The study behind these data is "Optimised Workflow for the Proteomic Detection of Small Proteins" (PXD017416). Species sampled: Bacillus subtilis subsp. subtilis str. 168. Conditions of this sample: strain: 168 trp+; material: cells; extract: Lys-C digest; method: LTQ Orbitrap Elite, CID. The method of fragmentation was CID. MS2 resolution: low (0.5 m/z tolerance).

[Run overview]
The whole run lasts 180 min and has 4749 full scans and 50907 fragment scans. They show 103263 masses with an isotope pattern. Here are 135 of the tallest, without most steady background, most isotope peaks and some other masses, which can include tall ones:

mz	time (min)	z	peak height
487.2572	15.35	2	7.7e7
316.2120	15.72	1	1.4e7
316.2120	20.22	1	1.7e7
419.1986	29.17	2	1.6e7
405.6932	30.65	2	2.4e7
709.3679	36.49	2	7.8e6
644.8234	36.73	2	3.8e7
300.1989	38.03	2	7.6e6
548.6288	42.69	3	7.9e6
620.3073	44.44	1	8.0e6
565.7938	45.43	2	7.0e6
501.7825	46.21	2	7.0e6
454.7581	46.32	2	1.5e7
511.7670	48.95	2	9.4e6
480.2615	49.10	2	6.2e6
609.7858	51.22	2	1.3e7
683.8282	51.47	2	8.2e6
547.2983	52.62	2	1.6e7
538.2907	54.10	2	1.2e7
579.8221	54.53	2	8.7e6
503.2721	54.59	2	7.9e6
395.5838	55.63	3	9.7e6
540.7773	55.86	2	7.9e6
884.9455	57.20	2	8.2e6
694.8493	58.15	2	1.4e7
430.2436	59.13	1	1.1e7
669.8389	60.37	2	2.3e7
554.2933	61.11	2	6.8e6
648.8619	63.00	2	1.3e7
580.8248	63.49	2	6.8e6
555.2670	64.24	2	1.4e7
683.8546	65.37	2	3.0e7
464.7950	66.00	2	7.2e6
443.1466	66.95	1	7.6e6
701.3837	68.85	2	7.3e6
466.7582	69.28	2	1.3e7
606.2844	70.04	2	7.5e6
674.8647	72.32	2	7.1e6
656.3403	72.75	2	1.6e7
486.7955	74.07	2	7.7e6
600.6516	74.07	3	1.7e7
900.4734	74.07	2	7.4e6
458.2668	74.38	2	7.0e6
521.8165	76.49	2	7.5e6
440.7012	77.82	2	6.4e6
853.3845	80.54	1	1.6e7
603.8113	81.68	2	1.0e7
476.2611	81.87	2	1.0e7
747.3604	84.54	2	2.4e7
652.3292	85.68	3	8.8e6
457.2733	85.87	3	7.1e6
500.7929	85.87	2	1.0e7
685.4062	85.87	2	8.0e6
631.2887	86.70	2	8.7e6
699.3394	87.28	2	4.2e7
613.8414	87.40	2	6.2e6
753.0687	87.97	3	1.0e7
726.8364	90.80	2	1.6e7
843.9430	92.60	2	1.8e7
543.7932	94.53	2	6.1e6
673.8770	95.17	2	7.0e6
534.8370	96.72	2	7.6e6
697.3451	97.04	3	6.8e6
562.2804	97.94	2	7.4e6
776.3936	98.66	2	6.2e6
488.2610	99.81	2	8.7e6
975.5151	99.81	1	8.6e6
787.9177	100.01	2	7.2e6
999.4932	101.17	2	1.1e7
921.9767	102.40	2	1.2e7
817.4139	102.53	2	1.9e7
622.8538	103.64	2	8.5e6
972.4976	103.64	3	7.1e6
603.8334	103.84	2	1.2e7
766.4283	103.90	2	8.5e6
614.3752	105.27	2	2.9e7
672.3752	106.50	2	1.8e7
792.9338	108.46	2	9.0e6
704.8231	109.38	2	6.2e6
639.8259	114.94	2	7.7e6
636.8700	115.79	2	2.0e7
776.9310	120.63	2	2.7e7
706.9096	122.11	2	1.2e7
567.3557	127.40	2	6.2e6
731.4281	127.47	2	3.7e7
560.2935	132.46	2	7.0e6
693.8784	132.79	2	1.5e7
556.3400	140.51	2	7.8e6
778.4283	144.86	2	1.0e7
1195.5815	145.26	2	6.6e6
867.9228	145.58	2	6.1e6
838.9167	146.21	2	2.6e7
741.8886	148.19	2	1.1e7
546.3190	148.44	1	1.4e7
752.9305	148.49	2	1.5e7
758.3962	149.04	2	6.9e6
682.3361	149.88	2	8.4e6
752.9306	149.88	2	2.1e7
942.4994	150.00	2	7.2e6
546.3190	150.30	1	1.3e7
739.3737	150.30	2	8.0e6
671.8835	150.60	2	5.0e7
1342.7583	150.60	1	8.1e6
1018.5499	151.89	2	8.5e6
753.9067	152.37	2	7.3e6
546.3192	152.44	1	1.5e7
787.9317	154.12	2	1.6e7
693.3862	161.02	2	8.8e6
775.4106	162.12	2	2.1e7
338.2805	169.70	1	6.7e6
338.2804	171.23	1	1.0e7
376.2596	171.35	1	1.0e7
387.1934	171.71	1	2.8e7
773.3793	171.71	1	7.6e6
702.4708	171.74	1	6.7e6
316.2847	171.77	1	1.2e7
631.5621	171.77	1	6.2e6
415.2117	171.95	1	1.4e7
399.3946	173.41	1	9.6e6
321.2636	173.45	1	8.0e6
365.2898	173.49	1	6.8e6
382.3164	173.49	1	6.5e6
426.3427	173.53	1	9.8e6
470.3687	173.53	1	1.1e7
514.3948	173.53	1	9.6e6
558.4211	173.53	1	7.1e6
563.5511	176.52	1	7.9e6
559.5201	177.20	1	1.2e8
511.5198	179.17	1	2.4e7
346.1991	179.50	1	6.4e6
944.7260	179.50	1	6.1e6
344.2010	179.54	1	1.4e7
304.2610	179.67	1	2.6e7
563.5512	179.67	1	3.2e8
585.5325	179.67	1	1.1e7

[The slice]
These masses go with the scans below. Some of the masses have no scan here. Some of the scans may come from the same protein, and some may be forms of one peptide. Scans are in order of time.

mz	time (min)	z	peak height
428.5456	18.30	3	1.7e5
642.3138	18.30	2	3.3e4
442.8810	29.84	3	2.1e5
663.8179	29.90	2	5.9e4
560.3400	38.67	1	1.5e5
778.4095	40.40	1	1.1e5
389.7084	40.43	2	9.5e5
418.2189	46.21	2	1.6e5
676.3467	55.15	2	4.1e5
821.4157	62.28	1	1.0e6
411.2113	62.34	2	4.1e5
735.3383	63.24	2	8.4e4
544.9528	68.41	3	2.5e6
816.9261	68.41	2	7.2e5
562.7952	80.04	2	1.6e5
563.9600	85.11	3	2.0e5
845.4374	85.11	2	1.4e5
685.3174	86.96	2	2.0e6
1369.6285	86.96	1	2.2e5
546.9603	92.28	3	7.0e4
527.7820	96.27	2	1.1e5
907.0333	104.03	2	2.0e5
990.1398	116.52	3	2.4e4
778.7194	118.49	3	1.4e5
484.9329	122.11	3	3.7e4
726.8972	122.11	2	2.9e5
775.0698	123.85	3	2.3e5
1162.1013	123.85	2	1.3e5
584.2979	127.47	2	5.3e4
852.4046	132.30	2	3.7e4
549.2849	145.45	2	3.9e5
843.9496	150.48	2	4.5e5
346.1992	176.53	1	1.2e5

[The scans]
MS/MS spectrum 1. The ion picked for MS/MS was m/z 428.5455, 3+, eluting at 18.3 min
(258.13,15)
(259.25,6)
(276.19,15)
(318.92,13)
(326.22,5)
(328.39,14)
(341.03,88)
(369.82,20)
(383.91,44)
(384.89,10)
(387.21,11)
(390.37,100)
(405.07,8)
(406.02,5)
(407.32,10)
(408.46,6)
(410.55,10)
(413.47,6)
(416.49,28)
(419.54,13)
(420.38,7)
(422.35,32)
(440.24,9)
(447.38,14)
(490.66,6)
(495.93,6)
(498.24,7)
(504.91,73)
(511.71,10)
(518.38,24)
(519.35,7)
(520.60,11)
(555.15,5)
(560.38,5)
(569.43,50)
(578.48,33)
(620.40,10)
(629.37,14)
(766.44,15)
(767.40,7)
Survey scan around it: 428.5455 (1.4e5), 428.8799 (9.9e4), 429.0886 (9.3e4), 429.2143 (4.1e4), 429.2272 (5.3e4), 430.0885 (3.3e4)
Candidate: DERVEHLEEK
Match probability: 0.99
Other contenders: -
Assignments: y_2-H2O = 258.13, y_2 = 276.19, y_5²⁺ = 328.39, b_6²⁺ = 383.91, y_3-H2O = 387.21, y_9³⁺ = 390.37, y_3 = 405.07, b_7²⁺ = 440.24, b_8-H2O²⁺ = 495.93, b_8²⁺ = 504.91, y_4 = 518.38, y_4 M+1 = 519.35, y_8²⁺ = 520.60, b_9-H2O²⁺ = 560.38, b_9²⁺ = 569.43, b_5 = 629.37, b_6 = 766.44, b_6 M+1 = 767.40

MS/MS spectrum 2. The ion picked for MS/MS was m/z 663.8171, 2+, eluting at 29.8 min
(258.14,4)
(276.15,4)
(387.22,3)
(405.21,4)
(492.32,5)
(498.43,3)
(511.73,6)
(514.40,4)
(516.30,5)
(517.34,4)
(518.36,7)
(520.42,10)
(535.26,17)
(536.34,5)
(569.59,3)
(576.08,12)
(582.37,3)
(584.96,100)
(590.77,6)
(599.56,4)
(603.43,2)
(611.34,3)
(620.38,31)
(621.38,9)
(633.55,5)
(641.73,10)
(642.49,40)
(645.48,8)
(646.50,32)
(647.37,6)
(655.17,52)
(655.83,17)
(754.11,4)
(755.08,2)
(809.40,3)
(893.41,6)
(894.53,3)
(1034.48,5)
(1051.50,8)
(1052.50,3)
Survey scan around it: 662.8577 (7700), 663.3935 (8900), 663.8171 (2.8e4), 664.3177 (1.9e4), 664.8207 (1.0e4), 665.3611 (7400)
Against scan 1, this peptide measures about 43.00 Da heavier. Shared peaks include that scan's y_2, y_3, y_4 and y_8²⁺. Moved by the same mass: scan 1's b_6 to 809.40.
Candidate: (carb)-DERVEHLEEK
Match probability: 0.75
Other contenders: -
Assignments: y_2-H2O = 258.14, y_2 = 276.15, y_3-H2O = 387.22, y_3 = 405.21, y_4 = 518.36, y_8²⁺ = 520.42, y_9-H2O²⁺ = 576.08, y_9²⁺ = 584.96, b_6 = 809.40, b_8-NH3 = 1034.48, b_8 = 1051.50, b_8 M+1 = 1052.50

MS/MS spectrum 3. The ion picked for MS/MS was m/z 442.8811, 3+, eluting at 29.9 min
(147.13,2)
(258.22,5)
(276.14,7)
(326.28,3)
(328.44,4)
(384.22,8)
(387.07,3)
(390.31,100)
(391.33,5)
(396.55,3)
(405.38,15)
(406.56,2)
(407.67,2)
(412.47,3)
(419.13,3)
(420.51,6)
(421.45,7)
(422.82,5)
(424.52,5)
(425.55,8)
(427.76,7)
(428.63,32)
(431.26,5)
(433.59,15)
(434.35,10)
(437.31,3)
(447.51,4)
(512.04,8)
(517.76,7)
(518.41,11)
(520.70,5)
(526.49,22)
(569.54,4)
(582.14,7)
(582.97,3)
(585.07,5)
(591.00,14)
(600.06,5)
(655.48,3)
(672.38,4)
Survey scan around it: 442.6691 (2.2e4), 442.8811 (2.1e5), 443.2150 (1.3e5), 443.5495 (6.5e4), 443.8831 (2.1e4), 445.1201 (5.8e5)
Compared with scan 1, this peptide measures about 43.01 Da heavier. Shared peaks include scan 1's y_2, y_4 and y_9³⁺. Moved by the same mass, divided by the ion's charge: scan 1's b_5 to 672.38, b_8²⁺ to 526.49, b_9²⁺ to 591.00.
Candidate: (carb)-DERVEHLEEK
Match probability: 0.85
Other contenders: -
Assignments: y_1 = 147.13, y_2-H2O = 258.22, y_2 = 276.14, y_9³⁺ = 390.31, y_3 or b_6²⁺ = 405.38, y_7-H2O²⁺ = 433.59, y_4 = 518.41, b_8²⁺ = 526.49, y_9²⁺ = 585.07, b_9²⁺ = 591.00, y_5 = 655.48, b_5 = 672.38

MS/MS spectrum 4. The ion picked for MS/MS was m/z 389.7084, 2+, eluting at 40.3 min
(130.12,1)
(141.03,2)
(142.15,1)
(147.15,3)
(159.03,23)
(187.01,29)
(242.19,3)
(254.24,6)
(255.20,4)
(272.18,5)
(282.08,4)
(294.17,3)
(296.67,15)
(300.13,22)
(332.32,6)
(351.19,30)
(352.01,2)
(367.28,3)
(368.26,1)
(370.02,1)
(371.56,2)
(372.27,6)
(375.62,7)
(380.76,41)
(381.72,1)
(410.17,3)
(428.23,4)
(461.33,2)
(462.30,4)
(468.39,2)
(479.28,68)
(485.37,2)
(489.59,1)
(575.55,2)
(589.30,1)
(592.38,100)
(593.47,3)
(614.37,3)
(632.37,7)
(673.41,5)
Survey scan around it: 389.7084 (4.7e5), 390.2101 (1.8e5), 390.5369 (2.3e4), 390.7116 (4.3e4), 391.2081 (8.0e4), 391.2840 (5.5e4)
Candidate: DAIQGFK
Match probability: 0.99
Other contenders: -
Assignments: y_1 = 147.15, a_2 = 159.03, b_2 = 187.01, a_3 = 272.18, b_3-H2O = 282.08, y_2 = 294.17, y_5²⁺ = 296.67, b_3 = 300.13, y_6²⁺ = 332.32, y_3 = 351.19, y_3 M+1 = 352.01, parent-H2O²⁺ = 380.76, b_4-H2O = 410.17, b_4 = 428.23, y_4-NH3 = 462.30, y_4 = 479.28, y_5 = 592.38, y_5 M+1 = 593.47, b_6-H2O = 614.37, b_6 = 632.37

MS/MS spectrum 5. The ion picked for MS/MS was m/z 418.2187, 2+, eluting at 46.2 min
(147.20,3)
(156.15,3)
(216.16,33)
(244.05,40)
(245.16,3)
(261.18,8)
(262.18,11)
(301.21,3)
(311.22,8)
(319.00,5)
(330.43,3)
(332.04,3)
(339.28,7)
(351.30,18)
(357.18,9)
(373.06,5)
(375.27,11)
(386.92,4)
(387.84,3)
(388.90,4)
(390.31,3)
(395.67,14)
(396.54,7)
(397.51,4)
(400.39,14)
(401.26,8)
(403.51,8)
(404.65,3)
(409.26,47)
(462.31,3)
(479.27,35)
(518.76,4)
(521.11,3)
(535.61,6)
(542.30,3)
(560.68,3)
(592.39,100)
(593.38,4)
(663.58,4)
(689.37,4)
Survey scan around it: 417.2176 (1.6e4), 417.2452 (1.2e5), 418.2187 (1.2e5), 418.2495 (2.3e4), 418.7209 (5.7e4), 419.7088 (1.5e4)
Compared with scan 4, this peptide measures about 57.02 Da heavier. The peaks in common include that scan's y_1, y_3, y_4 and y_5. Moved by the same mass: scan 4's b_2 to 244.05, b_3 to 357.18, b_6 to 689.37.
Candidate: (cam)-DAIQGFK
Match probability: 0.80
Other contenders: D(cam)AIQGFK [0.10]
Same sequence; the site is what is uncertain.
Assignments, taking the likeliest candidate: y_1 = 147.20, a_2 = 216.16, b_2 = 244.05, b_3-H2O = 339.28, y_3 = 351.30, b_3 = 357.18, parent-H2O²⁺ = 409.26, y_4-NH3 = 462.31, y_4 = 479.27, b_5 = 542.30, y_5 = 592.39, y_5 M+1 = 593.38, b_6 = 689.37

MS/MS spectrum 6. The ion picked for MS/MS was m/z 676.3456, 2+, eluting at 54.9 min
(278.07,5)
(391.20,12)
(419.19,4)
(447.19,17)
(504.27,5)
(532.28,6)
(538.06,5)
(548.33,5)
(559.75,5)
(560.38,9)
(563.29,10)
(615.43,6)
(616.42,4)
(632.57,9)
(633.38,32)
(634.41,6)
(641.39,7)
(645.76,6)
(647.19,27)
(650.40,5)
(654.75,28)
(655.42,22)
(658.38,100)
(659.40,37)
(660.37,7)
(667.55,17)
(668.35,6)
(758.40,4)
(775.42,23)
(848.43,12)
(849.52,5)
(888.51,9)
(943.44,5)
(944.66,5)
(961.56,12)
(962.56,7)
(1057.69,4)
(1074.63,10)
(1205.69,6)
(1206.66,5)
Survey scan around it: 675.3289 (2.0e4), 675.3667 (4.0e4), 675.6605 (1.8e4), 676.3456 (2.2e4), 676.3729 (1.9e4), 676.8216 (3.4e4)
Candidate: NYLLK(carb)ETDANK
Match probability: 0.85
Other contenders: -
Assignments: b_2 = 278.07, b_3 = 391.20, y_4 = 447.19, b_4 = 504.27, y_5 = 548.33, b_5-NH3 = 658.38, b_5-NH3 M+1 = 659.40, parent-H2O²⁺ = 667.55, y_7 = 848.43, y_7 M+1 = 849.52, b_7-NH3 = 888.51, y_8-H2O = 943.44, y_8 = 961.56, y_8 M+1 = 962.56, y_9-NH3 = 1057.69, y_9 = 1074.63, b_10 = 1205.69, b_10 M+1 = 1206.66

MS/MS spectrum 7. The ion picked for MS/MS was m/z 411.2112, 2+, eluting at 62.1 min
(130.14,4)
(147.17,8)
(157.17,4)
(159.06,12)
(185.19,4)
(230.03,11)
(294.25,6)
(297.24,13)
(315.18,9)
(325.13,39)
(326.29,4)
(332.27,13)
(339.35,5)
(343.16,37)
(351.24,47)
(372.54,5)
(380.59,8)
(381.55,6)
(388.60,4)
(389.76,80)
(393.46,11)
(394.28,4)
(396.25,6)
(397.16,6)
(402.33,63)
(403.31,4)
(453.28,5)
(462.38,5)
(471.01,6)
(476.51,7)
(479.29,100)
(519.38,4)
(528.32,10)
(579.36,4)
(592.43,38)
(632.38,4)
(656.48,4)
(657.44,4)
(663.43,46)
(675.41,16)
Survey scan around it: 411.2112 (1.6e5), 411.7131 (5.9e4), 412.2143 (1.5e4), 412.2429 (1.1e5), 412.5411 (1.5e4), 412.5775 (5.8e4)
Against scan 4, the neutral mass is about 43.01 Da heavier. The peaks in common include that scan's y_1, y_2, y_3, y_4, y_5 and y_6²⁺. Moved by the same mass: that scan's b_2 to 230.03, b_3 to 343.16, b_6 to 675.41.
Candidate: (carb)-DAIQGFK
Match probability: 0.85
Other contenders: -
Assignments: y_1-NH3 = 130.14, y_1 = 147.17, b_1 = 159.06, b_2 = 230.03, y_2 = 294.25, a_3 = 315.18, b_3-H2O = 325.13, y_6²⁺ = 332.27, b_3 = 343.16, y_3 = 351.24, parent-H2O²⁺ = 402.33, b_4-H2O = 453.28, y_4 = 479.29, b_5 = 528.32, y_5 = 592.43, b_6-H2O = 657.44, y_6 = 663.43, b_6 = 675.41

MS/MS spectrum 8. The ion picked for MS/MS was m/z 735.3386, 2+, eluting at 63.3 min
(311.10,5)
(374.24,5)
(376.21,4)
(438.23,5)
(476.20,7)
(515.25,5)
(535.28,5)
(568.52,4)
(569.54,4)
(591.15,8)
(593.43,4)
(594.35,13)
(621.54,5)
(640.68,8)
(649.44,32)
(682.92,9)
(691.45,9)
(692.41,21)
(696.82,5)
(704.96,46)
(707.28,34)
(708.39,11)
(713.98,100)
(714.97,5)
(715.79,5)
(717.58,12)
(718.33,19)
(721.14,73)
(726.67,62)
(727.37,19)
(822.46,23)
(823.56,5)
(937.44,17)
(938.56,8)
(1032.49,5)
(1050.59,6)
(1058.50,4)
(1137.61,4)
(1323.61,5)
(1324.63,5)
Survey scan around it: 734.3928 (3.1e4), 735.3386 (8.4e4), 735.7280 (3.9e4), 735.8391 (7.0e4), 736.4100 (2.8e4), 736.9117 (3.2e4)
Candidate: (carb)-EC(cam)SLDDIRYQK
Match probability: 0.85
Other contenders: -
Assignments: y_3 = 438.23, b_4-H2O = 515.25, y_9²⁺ = 569.54, y_4 = 594.35, y_10²⁺ = 649.44, y_5 = 707.28, y_5 M+1 = 708.39, parent-H2O²⁺ = 726.67, y_6 = 822.46, y_6 M+1 = 823.56, y_7 = 937.44, y_7 M+1 = 938.56, b_8 = 1032.49, y_8 = 1050.59, y_9 = 1137.61, b_10 = 1323.61, b_10 M+1 = 1324.63

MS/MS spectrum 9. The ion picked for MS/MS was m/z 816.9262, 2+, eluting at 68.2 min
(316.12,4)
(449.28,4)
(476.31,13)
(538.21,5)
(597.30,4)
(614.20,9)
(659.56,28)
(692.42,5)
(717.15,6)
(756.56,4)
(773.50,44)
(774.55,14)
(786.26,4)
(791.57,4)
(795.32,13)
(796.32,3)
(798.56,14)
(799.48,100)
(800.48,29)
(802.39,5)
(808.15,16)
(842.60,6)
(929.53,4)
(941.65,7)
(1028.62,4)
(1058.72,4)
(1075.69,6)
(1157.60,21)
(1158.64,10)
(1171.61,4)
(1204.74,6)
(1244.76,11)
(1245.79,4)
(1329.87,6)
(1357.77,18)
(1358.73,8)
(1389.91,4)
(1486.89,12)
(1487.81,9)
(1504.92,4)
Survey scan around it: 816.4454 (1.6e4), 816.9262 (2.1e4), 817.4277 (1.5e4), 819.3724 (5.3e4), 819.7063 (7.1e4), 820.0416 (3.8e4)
Candidate: LSDIEQRVSESIEK
Match probability: 0.99
Other contenders: -
Assignments: b_3 = 316.12, y_4 = 476.31, y_11²⁺ = 659.56, y_6 = 692.42, y_12²⁺ = 717.15, y_7-H2O = 773.50, y_7 = 791.57, parent-H2O²⁺ = 808.15, b_7 = 842.60, y_8-H2O = 929.53, b_8 = 941.65, b_9 = 1028.62, y_9-NH3 = 1058.72, y_9 = 1075.69, b_10 = 1157.60, b_10 M+1 = 1158.64, y_10 = 1204.74, b_11 = 1244.76, b_11 M+1 = 1245.79, a_12 = 1329.87, b_12 = 1357.77, b_12 M+1 = 1358.73, b_13 = 1486.89, b_13 M+1 = 1487.81

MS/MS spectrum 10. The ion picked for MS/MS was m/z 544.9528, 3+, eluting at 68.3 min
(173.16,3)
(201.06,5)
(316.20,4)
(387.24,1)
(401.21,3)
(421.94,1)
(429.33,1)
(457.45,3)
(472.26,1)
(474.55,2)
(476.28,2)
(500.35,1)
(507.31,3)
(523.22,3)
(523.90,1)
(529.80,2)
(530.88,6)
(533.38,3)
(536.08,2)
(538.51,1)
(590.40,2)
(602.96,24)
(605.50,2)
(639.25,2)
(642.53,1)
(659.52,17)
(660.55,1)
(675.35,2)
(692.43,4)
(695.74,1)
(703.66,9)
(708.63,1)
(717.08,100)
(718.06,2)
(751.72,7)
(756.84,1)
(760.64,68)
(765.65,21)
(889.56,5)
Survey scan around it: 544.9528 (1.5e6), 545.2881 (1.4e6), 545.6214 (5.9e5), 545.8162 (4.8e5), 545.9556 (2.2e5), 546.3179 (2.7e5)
Same neutral mass as scan 9, in a different charge state and at about the same time. The peaks in common include that scan's b_3, y_4, y_6, y_11²⁺ and y_12²⁺.
Candidate: LSDIEQRVSESIEK
Match probability: 0.99
Other contenders: -
Assignments: a_2 = 173.16, b_2 = 201.06, b_3 = 316.20, a_4 = 401.21, y_8²⁺ = 474.55, y_4 = 476.28, y_10²⁺ = 602.96, y_11²⁺ = 659.52, y_6 = 692.43, y_12²⁺ = 717.08, y_13²⁺ = 760.64

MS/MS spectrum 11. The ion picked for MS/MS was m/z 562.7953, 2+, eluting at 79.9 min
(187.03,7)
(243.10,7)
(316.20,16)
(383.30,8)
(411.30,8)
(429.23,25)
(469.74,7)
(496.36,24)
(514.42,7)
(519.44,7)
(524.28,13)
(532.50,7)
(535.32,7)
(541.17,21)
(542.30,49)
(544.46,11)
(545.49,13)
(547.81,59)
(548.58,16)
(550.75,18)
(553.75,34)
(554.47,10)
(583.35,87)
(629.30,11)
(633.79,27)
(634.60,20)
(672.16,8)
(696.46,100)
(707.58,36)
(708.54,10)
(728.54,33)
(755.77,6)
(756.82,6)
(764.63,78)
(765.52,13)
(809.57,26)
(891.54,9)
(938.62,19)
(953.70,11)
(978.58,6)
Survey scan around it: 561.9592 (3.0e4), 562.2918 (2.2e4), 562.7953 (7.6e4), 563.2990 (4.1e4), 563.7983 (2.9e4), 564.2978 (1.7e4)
Candidate: ADELLSYVSK
Match probability: 0.99
Other contenders: -
Assignments: b_2 = 187.03, b_3 = 316.20, b_4-H2O = 411.30, b_4 = 429.23, y_8²⁺ = 469.74, y_4 = 496.36, a_5 = 514.42, b_5-H2O = 524.28, b_5 = 542.30, parent-H2O²⁺ = 553.75, y_5 = 583.35, b_6 = 629.30, y_6 = 696.46, y_7 = 809.57, b_8 = 891.54, y_8 = 938.62, b_9 = 978.58

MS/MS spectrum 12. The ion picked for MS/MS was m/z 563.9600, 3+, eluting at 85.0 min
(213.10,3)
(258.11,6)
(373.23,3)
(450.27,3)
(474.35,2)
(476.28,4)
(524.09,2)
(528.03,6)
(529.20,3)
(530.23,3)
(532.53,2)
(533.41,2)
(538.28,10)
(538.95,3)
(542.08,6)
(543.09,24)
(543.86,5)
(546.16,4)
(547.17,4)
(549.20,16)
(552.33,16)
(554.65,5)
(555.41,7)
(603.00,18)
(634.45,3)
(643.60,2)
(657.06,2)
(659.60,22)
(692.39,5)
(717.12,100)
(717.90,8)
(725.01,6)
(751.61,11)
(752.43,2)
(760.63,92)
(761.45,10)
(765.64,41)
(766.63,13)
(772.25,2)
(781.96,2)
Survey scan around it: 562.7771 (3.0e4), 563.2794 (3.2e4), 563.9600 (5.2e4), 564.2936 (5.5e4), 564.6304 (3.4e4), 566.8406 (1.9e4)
Compared with scan 9, the neutral mass is about 57.02 Da heavier. The peaks in common include that scan's y_4, y_6, y_11²⁺ and y_12²⁺. Shifted by that mass: scan 9's b_3 to 373.23.
Candidate: (cam)-LSDIEQRVSESIEK
Match probability: 0.80
Other contenders: -
Assignments: b_3 = 373.23, b_7²⁺ = 450.27, y_8²⁺ = 474.35, y_4 = 476.28, y_9²⁺ = 538.28, b_9²⁺ = 543.09, y_10²⁺ = 603.00, y_11²⁺ = 659.60, y_6 = 692.39, y_12²⁺ = 717.12, y_13-H2O²⁺ = 751.61, y_13²⁺ = 760.63

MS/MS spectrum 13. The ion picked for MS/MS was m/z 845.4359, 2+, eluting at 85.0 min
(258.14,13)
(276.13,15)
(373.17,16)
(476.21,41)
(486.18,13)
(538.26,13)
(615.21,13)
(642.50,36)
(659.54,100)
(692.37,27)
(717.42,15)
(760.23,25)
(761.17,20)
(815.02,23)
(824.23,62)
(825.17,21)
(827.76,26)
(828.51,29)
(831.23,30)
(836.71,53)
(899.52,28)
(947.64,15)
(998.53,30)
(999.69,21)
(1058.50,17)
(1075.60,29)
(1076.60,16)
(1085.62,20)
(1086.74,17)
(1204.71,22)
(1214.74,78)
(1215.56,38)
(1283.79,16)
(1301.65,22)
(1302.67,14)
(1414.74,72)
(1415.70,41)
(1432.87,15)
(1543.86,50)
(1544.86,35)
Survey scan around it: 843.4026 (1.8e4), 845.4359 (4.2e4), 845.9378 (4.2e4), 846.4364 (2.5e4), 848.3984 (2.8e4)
Compared with scan 9, the neutral mass is about 57.02 Da heavier. Shared peaks include scan 9's y_4, y_6, y_9, y_10 and y_11²⁺. Shifted by that mass: that scan's b_3 to 373.17, b_7 to 899.52, b_8 to 998.53, b_9 to 1085.62, b_10 to 1214.74.
Candidate: (cam)-LSDIEQRVSESIEK
Match probability: 0.90
Other contenders: -
Assignments: b_2 = 258.14, y_2 = 276.13, b_3 = 373.17, y_4 = 476.21, b_4 = 486.18, y_9²⁺ = 538.26, b_5 = 615.21, y_11²⁺ = 659.54, y_6 = 692.37, parent-H2O²⁺ = 836.71, b_7 = 899.52, y_8 = 947.64, b_8 = 998.53, b_8 M+1 = 999.69, y_9-NH3 = 1058.50, y_9 = 1075.60, y_9 M+1 = 1076.60, b_9 = 1085.62, b_9 M+1 = 1086.74, y_10 = 1204.71, b_10 = 1214.74, b_10 M+1 = 1215.56, b_11-H2O = 1283.79, b_11 = 1301.65, b_11 M+1 = 1302.67, b_12 = 1414.74, b_12 M+1 = 1415.70, y_12 = 1432.87, b_13 = 1543.86, b_13 M+1 = 1544.86

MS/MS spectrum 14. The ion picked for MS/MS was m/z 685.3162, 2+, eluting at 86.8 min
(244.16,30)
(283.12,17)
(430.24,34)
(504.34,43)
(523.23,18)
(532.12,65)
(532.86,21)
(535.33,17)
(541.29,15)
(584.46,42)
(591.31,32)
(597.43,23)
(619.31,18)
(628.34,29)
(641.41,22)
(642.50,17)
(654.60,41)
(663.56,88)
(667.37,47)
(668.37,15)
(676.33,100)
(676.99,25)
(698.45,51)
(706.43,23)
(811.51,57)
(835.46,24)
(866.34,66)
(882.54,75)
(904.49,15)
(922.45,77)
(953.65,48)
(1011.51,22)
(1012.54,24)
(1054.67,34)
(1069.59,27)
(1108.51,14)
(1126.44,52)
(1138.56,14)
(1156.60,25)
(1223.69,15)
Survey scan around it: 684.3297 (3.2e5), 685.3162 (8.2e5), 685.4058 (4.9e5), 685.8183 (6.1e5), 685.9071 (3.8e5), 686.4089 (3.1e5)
Candidate: (carb)-AVSFSEDSPYPK
Match probability: 0.90
Other contenders: -
Assignments: y_2 = 244.16, b_3-H2O = 283.12, b_4-H2O = 430.24, y_4 = 504.34, b_5 = 535.33, y_5 = 591.31, y_11-H2O²⁺ = 619.31, y_11²⁺ = 628.34, parent-H2O²⁺ = 676.33, y_6 = 706.43, y_7 = 835.46, b_8 = 866.34, y_8-H2O = 904.49, y_8 = 922.45, y_9 = 1069.59, b_10-H2O = 1108.51, b_10 = 1126.44, y_10-H2O = 1138.56, y_10 = 1156.60, b_11 = 1223.69

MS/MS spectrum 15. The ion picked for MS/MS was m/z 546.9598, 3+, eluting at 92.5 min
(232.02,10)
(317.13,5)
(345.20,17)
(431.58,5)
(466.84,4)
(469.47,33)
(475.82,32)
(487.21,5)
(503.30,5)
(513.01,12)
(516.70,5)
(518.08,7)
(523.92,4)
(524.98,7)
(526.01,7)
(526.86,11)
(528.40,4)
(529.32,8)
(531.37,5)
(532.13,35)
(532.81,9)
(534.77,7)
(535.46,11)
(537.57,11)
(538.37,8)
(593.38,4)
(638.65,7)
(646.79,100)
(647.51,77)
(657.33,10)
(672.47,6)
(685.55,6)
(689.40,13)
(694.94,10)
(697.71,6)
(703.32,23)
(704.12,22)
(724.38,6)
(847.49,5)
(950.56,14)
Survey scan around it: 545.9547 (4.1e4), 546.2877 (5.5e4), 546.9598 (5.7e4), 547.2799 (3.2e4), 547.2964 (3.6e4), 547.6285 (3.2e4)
Candidate: LHPGLK(carb)PEMFDALK
Match probability: 0.40
Other contenders: -
Assignments: b_6²⁺ = 345.20, y_8-H2O²⁺ = 466.84, y_8²⁺ = 475.82, b_9²⁺ = 523.92, y_5 = 593.38, y_11²⁺ = 646.79, b_6-NH3 = 672.47, b_6 = 689.40, y_12²⁺ = 694.94, y_6 = 724.38, y_8 = 950.56

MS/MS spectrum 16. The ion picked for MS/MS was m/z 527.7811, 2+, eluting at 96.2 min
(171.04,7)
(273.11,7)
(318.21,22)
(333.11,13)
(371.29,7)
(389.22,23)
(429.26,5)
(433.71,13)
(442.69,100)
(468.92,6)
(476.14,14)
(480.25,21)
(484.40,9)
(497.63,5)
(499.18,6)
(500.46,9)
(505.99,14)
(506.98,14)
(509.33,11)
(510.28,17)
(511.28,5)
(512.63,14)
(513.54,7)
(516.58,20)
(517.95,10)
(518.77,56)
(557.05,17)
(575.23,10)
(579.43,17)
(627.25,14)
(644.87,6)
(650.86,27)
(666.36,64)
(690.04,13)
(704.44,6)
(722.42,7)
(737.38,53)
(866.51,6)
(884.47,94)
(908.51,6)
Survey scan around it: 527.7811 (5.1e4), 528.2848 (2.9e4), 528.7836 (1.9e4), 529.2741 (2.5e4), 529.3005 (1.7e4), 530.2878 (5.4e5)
Candidate: GIFASVFGEK
Match probability: 0.99
Other contenders: -
Assignments: b_2 = 171.04, b_3 = 318.21, y_3 = 333.11, b_4-H2O = 371.29, b_4 = 389.22, y_8-H2O²⁺ = 433.71, y_8²⁺ = 442.69, b_5 = 476.14, y_4 = 480.25, y_9²⁺ = 499.18, parent-H2O²⁺ = 518.77, b_6 = 575.23, y_5 = 579.43, y_6 = 666.36, b_7-H2O = 704.44, b_7 = 722.42, y_7 = 737.38, y_8-H2O = 866.51, y_8 = 884.47, b_9 = 908.51

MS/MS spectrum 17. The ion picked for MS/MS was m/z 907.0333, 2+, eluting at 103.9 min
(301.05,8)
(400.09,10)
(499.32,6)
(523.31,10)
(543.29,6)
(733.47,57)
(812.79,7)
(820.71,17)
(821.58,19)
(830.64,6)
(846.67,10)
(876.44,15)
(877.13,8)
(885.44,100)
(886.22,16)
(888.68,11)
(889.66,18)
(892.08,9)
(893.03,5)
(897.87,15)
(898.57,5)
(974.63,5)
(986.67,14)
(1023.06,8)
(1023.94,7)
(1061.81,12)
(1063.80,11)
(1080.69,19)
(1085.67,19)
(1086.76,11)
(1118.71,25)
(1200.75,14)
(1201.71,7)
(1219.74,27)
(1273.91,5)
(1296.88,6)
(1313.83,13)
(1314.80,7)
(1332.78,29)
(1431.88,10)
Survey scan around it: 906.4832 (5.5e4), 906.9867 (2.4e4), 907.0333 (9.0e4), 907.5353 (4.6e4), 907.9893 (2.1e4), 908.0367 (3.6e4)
Candidate: (carb)-KPIVITGSQIPITFQK
Match probability: 0.65
Other contenders: K(carb)PIVITGSQIPITFQK [0.25]
Same sequence; the site is what is uncertain.
Assignments, taking the likeliest candidate: y_4 = 523.31, y_6 = 733.47, b_8-H2O or y_15²⁺ = 821.58, y_7 = 846.67, parent-H2O²⁺ = 897.87, y_8 = 974.63, y_9 = 1061.81, b_10 = 1080.69, y_10 = 1118.71, y_11 = 1219.74, b_12-NH3 = 1273.91, y_12 = 1332.78, y_13 = 1431.88

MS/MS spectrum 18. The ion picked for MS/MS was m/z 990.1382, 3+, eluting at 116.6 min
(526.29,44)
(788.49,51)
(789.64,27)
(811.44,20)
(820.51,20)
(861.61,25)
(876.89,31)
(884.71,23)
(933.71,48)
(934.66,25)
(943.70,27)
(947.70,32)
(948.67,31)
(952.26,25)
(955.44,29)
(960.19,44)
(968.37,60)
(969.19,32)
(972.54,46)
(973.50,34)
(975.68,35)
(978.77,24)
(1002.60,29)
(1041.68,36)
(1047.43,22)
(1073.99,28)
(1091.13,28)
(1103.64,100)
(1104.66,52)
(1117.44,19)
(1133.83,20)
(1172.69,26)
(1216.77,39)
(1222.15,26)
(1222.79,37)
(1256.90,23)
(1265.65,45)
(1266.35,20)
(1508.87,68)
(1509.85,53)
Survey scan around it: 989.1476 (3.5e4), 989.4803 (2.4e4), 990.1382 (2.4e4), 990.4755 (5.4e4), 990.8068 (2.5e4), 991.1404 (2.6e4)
Candidate: AVSFSEDSPYPKDSELLTDVYVSYEK
Match probability: 0.90
Other contenders: -
Assignments: y_4 = 526.29, y_6 = 788.49, y_6 M+1 = 789.64, b_15-H2O²⁺ = 811.44, b_15²⁺ = 820.51, b_16²⁺ = 876.89, b_17²⁺ = 933.71, y_16²⁺ = 943.70, y_8 = 1002.60, b_19²⁺ = 1041.68, y_18²⁺ = 1073.99, b_20²⁺ = 1091.13, y_9 = 1103.64, y_9 M+1 = 1104.66, y_19²⁺ = 1117.44, b_21²⁺ = 1172.69, y_10 = 1216.77, b_22²⁺ = 1222.15, b_23-H2O²⁺ = 1256.90, b_23²⁺ = 1265.65

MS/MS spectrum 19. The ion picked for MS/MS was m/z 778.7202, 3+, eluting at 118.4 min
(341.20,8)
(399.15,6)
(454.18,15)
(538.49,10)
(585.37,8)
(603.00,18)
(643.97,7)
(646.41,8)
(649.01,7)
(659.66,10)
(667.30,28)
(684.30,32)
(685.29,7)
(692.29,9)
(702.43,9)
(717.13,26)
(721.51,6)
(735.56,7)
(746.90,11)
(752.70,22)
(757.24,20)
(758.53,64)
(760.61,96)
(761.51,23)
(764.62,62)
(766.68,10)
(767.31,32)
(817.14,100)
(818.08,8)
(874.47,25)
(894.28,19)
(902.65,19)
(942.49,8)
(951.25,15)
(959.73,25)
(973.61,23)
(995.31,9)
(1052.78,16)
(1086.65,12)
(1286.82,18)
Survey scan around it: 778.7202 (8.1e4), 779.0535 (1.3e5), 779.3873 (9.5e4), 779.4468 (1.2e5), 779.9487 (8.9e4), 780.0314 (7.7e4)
Compared with scan 13, this peptide measures about 644.28 Da heavier. The peaks in common include scan 13's y_6, y_9²⁺ and y_11²⁺.
Candidate: ETDANK(carb)LSDIEQRVSESIEK
Match probability: 0.85
Other contenders: -
Assignments: b_4-H2O = 399.15, y_9²⁺ = 538.49, y_10²⁺ = 603.00, y_11²⁺ = 659.66, b_6-H2O = 684.30, y_6 = 692.29, b_6 = 702.43, y_12²⁺ = 717.13, y_13²⁺ = 760.61, y_14²⁺ = 817.14, a_8 = 874.47, y_15²⁺ = 902.65, y_16²⁺ = 959.73, b_17²⁺ = 973.61, y_17²⁺ = 995.31, y_18²⁺ = 1052.78

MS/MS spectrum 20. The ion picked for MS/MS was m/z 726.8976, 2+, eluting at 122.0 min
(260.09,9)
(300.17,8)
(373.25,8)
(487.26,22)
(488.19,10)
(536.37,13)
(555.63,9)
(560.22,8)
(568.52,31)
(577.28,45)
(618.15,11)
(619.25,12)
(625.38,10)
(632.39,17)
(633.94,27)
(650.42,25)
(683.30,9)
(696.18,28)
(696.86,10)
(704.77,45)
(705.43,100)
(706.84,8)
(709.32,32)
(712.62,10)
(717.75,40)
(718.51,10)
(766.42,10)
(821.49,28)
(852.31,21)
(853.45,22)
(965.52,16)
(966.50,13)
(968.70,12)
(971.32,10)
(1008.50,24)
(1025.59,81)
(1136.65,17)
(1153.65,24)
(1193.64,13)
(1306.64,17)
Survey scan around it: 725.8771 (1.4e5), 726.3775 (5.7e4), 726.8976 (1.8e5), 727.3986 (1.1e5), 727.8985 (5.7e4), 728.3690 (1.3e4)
Compared with scan 4, this peptide measures about 674.38 Da heavier. The peaks in common include that scan's b_3. Shifted by that mass: that scan's b_6 to 1306.64 (b_11 here), y_1 to 821.49 (y_6 here), y_2 to 968.70 (y_7 here), y_3 to 1025.59 (y_8 here), y_4 to 1153.65 (y_9 here).
Candidate: DAIQGFK(carb)NYLLK
Match probability: 0.90
Other contenders: -
Assignments: y_2 = 260.09, b_3 = 300.17, y_3 = 373.25, y_4 = 536.37, y_9²⁺ = 577.28, b_6 or y_5-H2O = 632.39, y_10²⁺ = 633.94, y_5 = 650.42, parent-H2O²⁺ = 717.75, y_6 = 821.49, y_7 = 968.70, y_8-NH3 = 1008.50, y_8 = 1025.59, y_9-NH3 = 1136.65, y_9 = 1153.65, b_10 = 1193.64, b_11 = 1306.64

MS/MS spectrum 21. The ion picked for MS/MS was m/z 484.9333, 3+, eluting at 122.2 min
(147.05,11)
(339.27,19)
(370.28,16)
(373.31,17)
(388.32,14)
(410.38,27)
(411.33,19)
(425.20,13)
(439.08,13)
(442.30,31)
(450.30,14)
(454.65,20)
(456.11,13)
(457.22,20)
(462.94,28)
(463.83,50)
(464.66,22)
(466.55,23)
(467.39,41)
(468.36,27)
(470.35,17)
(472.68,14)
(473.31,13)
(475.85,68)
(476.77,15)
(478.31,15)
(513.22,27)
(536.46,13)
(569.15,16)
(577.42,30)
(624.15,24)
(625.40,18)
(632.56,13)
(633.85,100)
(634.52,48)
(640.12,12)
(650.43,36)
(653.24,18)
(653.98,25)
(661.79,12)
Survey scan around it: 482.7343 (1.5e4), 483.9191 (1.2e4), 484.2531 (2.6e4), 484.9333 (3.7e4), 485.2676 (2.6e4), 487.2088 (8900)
The same neutral mass as scan 20, at another charge and at about the same time. The peaks in common include scan 20's y_3, y_4, y_5, y_9²⁺ and y_10²⁺.
Candidate: DAIQGFK(carb)NYLLK
Match probability: 0.85
Other contenders: -
Assignments: y_1 = 147.05, y_3 = 373.31, y_8²⁺ = 513.22, y_4 = 536.46, y_9²⁺ = 577.42, y_10²⁺ = 633.85, y_5 = 650.43, b_11²⁺ = 653.98

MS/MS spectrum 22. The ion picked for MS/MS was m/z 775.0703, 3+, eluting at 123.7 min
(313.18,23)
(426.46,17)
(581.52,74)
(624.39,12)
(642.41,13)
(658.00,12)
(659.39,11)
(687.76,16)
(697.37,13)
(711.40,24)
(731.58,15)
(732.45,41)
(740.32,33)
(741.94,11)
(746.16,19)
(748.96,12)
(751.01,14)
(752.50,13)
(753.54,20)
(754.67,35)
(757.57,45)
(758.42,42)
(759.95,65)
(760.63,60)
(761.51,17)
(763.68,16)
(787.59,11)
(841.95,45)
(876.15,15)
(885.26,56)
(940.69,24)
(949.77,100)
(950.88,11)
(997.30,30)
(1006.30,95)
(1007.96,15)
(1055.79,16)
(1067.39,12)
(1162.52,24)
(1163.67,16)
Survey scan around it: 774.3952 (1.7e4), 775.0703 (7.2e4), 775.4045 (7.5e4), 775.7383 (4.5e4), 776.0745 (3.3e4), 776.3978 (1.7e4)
Candidate: (carb)-GIVIESYGSGGVPFEGRDILSK
Match probability: 0.40
Other contenders: -
Assignments: b_3 = 313.18, b_4 = 426.46, y_10²⁺ or b_12²⁺ = 581.52, b_6-H2O = 624.39, b_6 = 642.41, y_12²⁺ = 659.39, y_13²⁺ = 687.76, y_6 or y_14²⁺ = 731.58, y_21³⁺ = 741.94, y_15-H2O²⁺ = 751.01, y_15²⁺ = 759.95, y_17-H2O²⁺ = 876.15, y_17²⁺ = 885.26, y_18-H2O²⁺ = 940.69, y_18²⁺ = 949.77, y_19²⁺ or b_10 = 1006.30, y_20²⁺ = 1055.79, b_12 = 1162.52, b_12 M+1 = 1163.67

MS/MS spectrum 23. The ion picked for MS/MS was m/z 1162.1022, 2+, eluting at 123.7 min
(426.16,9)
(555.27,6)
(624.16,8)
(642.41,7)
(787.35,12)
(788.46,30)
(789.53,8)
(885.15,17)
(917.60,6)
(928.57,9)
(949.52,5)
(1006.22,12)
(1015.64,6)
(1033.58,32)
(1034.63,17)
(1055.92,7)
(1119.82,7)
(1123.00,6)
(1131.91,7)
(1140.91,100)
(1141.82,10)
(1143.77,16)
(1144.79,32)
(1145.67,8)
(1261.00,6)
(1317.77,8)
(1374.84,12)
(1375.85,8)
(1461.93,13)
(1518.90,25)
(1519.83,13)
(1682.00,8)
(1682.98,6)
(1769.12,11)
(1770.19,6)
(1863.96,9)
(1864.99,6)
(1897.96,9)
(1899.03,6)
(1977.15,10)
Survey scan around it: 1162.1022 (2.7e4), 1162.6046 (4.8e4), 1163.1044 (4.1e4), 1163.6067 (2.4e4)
Candidate: (carb)-GIVIESYGSGGVPFEGRDILSK
Match probability: 0.85
Other contenders: -
Assignments: b_4 = 426.16, b_5 = 555.27, b_6 = 642.41, b_7-H2O = 787.35, y_7 = 788.46, y_7 M+1 = 789.53, y_17²⁺ = 885.15, y_8 = 917.60, b_9 = 949.52, y_19²⁺ = 1006.22, y_20²⁺ = 1055.92, y_10-H2O = 1143.77, b_12-H2O or y_10-NH3 = 1144.79, y_11 = 1261.00, y_12 = 1317.77, y_13 = 1374.84, y_13 M+1 = 1375.85, y_14 = 1461.93, y_15 = 1518.90, y_15 M+1 = 1519.83, y_16 = 1682.00, y_16 M+1 = 1682.98, y_17 = 1769.12, y_17 M+1 = 1770.19, b_18 = 1863.96, b_18 M+1 = 1864.99, y_18 = 1897.96, y_18 M+1 = 1899.03, b_19 = 1977.15

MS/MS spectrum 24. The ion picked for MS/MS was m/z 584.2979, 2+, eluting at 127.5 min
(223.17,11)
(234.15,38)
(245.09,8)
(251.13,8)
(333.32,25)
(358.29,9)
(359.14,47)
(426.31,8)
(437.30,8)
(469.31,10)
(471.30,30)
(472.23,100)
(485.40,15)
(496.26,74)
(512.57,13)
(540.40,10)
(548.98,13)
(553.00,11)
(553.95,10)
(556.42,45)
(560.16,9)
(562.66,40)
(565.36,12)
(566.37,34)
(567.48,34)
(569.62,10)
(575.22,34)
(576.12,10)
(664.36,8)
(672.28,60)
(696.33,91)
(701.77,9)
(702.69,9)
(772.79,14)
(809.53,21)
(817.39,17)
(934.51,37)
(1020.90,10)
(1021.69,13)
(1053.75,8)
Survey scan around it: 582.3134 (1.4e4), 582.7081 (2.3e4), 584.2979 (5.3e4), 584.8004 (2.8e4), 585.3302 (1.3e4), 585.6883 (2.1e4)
Against scan 11, this peptide measures about 43.01 Da heavier. The peaks in common include that scan's y_4, y_6 and y_7. Shifted by that mass: that scan's b_3 to 359.14, b_4 to 472.23, b_6 to 672.28, b_8 to 934.51.
Candidate: (carb)-ADELLSYVSK
Match probability: 0.85
Other contenders: -
Assignments: y_2 = 234.15, y_3 = 333.32, b_3 = 359.14, b_4 = 472.23, y_4 = 496.26, y_5-H2O = 565.36, parent-H2O²⁺ = 575.22, b_6 = 672.28, y_6 = 696.33, y_7 = 809.53, b_7-H2O = 817.39, b_8 = 934.51

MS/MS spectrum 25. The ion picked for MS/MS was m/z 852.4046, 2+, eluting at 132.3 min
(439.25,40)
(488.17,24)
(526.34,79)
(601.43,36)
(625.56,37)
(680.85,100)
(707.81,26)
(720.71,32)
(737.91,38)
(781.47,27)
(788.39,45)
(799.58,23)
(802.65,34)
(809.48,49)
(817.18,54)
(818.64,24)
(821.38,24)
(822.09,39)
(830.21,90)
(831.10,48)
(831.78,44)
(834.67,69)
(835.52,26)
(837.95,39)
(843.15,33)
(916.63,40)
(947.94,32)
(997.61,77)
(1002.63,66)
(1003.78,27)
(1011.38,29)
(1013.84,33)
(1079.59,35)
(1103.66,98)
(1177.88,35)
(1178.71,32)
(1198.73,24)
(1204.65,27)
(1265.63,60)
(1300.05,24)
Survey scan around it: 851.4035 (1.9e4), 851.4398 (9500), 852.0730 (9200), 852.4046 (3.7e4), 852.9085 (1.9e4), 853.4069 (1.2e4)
Against scan 18, the neutral mass is about 1264.60 Da lighter. Recurring here: that scan's y_4, y_6, y_8 and y_9.
Candidate: (carb)-DSELLTDVYVSYEK
Match probability: 0.85
Other contenders: -
Assignments: y_3 = 439.25, b_4 = 488.17, y_4 = 526.34, b_5 = 601.43, y_5 = 625.56, y_6 = 788.39, b_7-H2O = 799.58, parent-H2O²⁺ = 843.15, b_8 = 916.63, y_8 = 1002.63, y_8 M+1 = 1003.78, b_9 = 1079.59, y_9 = 1103.66, y_10-H2O = 1198.73, b_11 = 1265.63

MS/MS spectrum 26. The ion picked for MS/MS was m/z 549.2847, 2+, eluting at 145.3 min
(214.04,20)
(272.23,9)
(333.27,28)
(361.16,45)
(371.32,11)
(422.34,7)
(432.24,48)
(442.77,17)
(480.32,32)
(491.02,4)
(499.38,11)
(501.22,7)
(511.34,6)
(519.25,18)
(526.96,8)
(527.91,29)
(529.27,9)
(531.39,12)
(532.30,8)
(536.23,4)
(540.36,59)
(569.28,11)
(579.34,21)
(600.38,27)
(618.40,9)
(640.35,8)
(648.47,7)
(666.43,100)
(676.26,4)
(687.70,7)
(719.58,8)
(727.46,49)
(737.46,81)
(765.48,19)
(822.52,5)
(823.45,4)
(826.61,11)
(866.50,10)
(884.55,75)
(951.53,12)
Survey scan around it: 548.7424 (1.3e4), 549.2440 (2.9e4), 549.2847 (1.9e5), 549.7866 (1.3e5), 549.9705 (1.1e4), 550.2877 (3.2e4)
Against scan 16, the neutral mass is about 43.01 Da heavier. Shared peaks include scan 16's y_4, y_5, y_6, y_7, y_8, y_8²⁺ and y_9²⁺. Moved by the same mass: scan 16's b_3 to 361.16, b_4 to 432.24, b_5 to 519.25, b_6 to 618.40, b_7 to 765.48.
Candidate: (carb)-GIFASVFGEK
Match probability: 0.90
Other contenders: -
Assignments: y_3 or a_3 = 333.27, b_3 = 361.16, b_4 = 432.24, y_8²⁺ = 442.77, y_4 = 480.32, y_9²⁺ = 499.38, b_5-H2O = 501.22, b_5 = 519.25, parent-H2O²⁺ = 540.36, y_5 = 579.34, b_6-H2O = 600.38, b_6 = 618.40, y_6-H2O = 648.47, y_6 = 666.43, y_7-H2O = 719.58, y_7 = 737.46, b_7 = 765.48, b_8 = 822.52, y_8-H2O = 866.50, y_8 = 884.55, b_9 = 951.53

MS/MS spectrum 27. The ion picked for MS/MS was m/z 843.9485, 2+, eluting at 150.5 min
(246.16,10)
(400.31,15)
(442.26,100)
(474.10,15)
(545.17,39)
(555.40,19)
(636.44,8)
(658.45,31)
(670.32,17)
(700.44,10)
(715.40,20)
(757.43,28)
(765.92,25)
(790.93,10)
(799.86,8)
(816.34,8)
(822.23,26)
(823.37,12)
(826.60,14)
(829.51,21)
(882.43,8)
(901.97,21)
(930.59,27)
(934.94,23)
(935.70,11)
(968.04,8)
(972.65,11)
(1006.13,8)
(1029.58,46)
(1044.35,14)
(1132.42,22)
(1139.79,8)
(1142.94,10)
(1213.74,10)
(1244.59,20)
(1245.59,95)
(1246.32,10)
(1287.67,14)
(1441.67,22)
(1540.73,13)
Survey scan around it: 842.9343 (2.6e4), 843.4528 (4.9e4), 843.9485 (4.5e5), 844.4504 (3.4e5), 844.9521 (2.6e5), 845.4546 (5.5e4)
Candidate: (carb)-LMWALGQSSDLPVVK
Match probability: 0.90
Other contenders: -
Assignments: y_2 = 246.16, y_4 = 442.26, b_3 = 474.10, b_4 = 545.17, y_5 = 555.40, b_5 = 658.45, y_6 = 670.32, y_13²⁺ = 700.44, b_6 = 715.40, y_7 = 757.43, y_14²⁺ = 765.92, b_8 = 930.59, y_9 = 972.65, y_10 = 1029.58, b_10 = 1132.42, y_12 = 1213.74, b_11 = 1245.59, b_13 = 1441.67, b_14 = 1540.73

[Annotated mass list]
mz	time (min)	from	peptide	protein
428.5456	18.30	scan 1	DERVEHLEEK	acoA
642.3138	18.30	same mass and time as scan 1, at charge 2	DERVEHLEEK	acoA
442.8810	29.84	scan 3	(carb)-DERVEHLEEK	acoA
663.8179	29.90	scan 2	(carb)-DERVEHLEEK (uncertain)	acoA, if the peptide is right
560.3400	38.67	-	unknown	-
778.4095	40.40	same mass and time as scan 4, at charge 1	DAIQGFK	acoA
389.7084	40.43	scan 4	DAIQGFK	acoA
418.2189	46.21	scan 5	(cam)-DAIQGFK (site uncertain)	acoA
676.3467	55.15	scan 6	NYLLK(carb)ETDANK	acoA
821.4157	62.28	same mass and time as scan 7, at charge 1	(carb)-DAIQGFK	acoA
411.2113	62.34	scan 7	(carb)-DAIQGFK	acoA
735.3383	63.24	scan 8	(carb)-EC(cam)SLDDIRYQK	galK
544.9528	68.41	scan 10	LSDIEQRVSESIEK	acoA
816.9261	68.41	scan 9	LSDIEQRVSESIEK	acoA
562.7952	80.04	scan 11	ADELLSYVSK	ansA
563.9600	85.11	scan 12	(cam)-LSDIEQRVSESIEK (uncertain)	acoA, if the peptide is right
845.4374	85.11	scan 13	(cam)-LSDIEQRVSESIEK	acoA
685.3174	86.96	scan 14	(carb)-AVSFSEDSPYPK	acoA
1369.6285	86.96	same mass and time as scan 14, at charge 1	(carb)-AVSFSEDSPYPK	acoA
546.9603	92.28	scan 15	LHPGLK(carb)PEMFDALK (only a guess)	ansA, if the peptide is right
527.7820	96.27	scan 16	GIFASVFGEK	galK
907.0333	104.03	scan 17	(carb)-KPIVITGSQIPITFQK (site uncertain)	ansA
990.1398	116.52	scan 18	AVSFSEDSPYPKDSELLTDVYVSYEK	acoA
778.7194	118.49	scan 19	ETDANK(carb)LSDIEQRVSESIEK	acoA
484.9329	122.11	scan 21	DAIQGFK(carb)NYLLK	acoA
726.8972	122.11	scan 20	DAIQGFK(carb)NYLLK	acoA
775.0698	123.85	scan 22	(carb)-GIVIESYGSGGVPFEGRDILSK (only a guess)	ansA, if the peptide is right
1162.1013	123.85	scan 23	(carb)-GIVIESYGSGGVPFEGRDILSK	ansA
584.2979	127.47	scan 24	(carb)-ADELLSYVSK	ansA
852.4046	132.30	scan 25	(carb)-DSELLTDVYVSYEK	acoA
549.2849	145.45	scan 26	(carb)-GIFASVFGEK	galK
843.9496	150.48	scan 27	(carb)-LMWALGQSSDLPVVK	ansA
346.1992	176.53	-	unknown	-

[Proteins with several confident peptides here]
- Scans 1, 3, 4, 5, 6, 7, 9, 10, 13, 14, 18, 19, 20, 21 and 25: 9 peptides of Acetoin:2,6-dichlorophenolindophenol oxidoreductase subunit alpha (acoA, O31404). These scans cover residues 263-330 of its 333 residues. Scans 2 and 12 may belong here too.
- Scans 8, 16 and 26: 2 peptides of Galactokinase (galK, P39574). These scans cover residues 7-16 and 77-87 of its 390 residues.
- Scans 11, 17, 23, 24 and 27: 4 peptides of L-asparaginase 1 (ansA, P26900). These scans cover residues 28-37, 104-119, 228-249 and 302-316 of its 329 residues. Scans 15 and 22 may belong here too.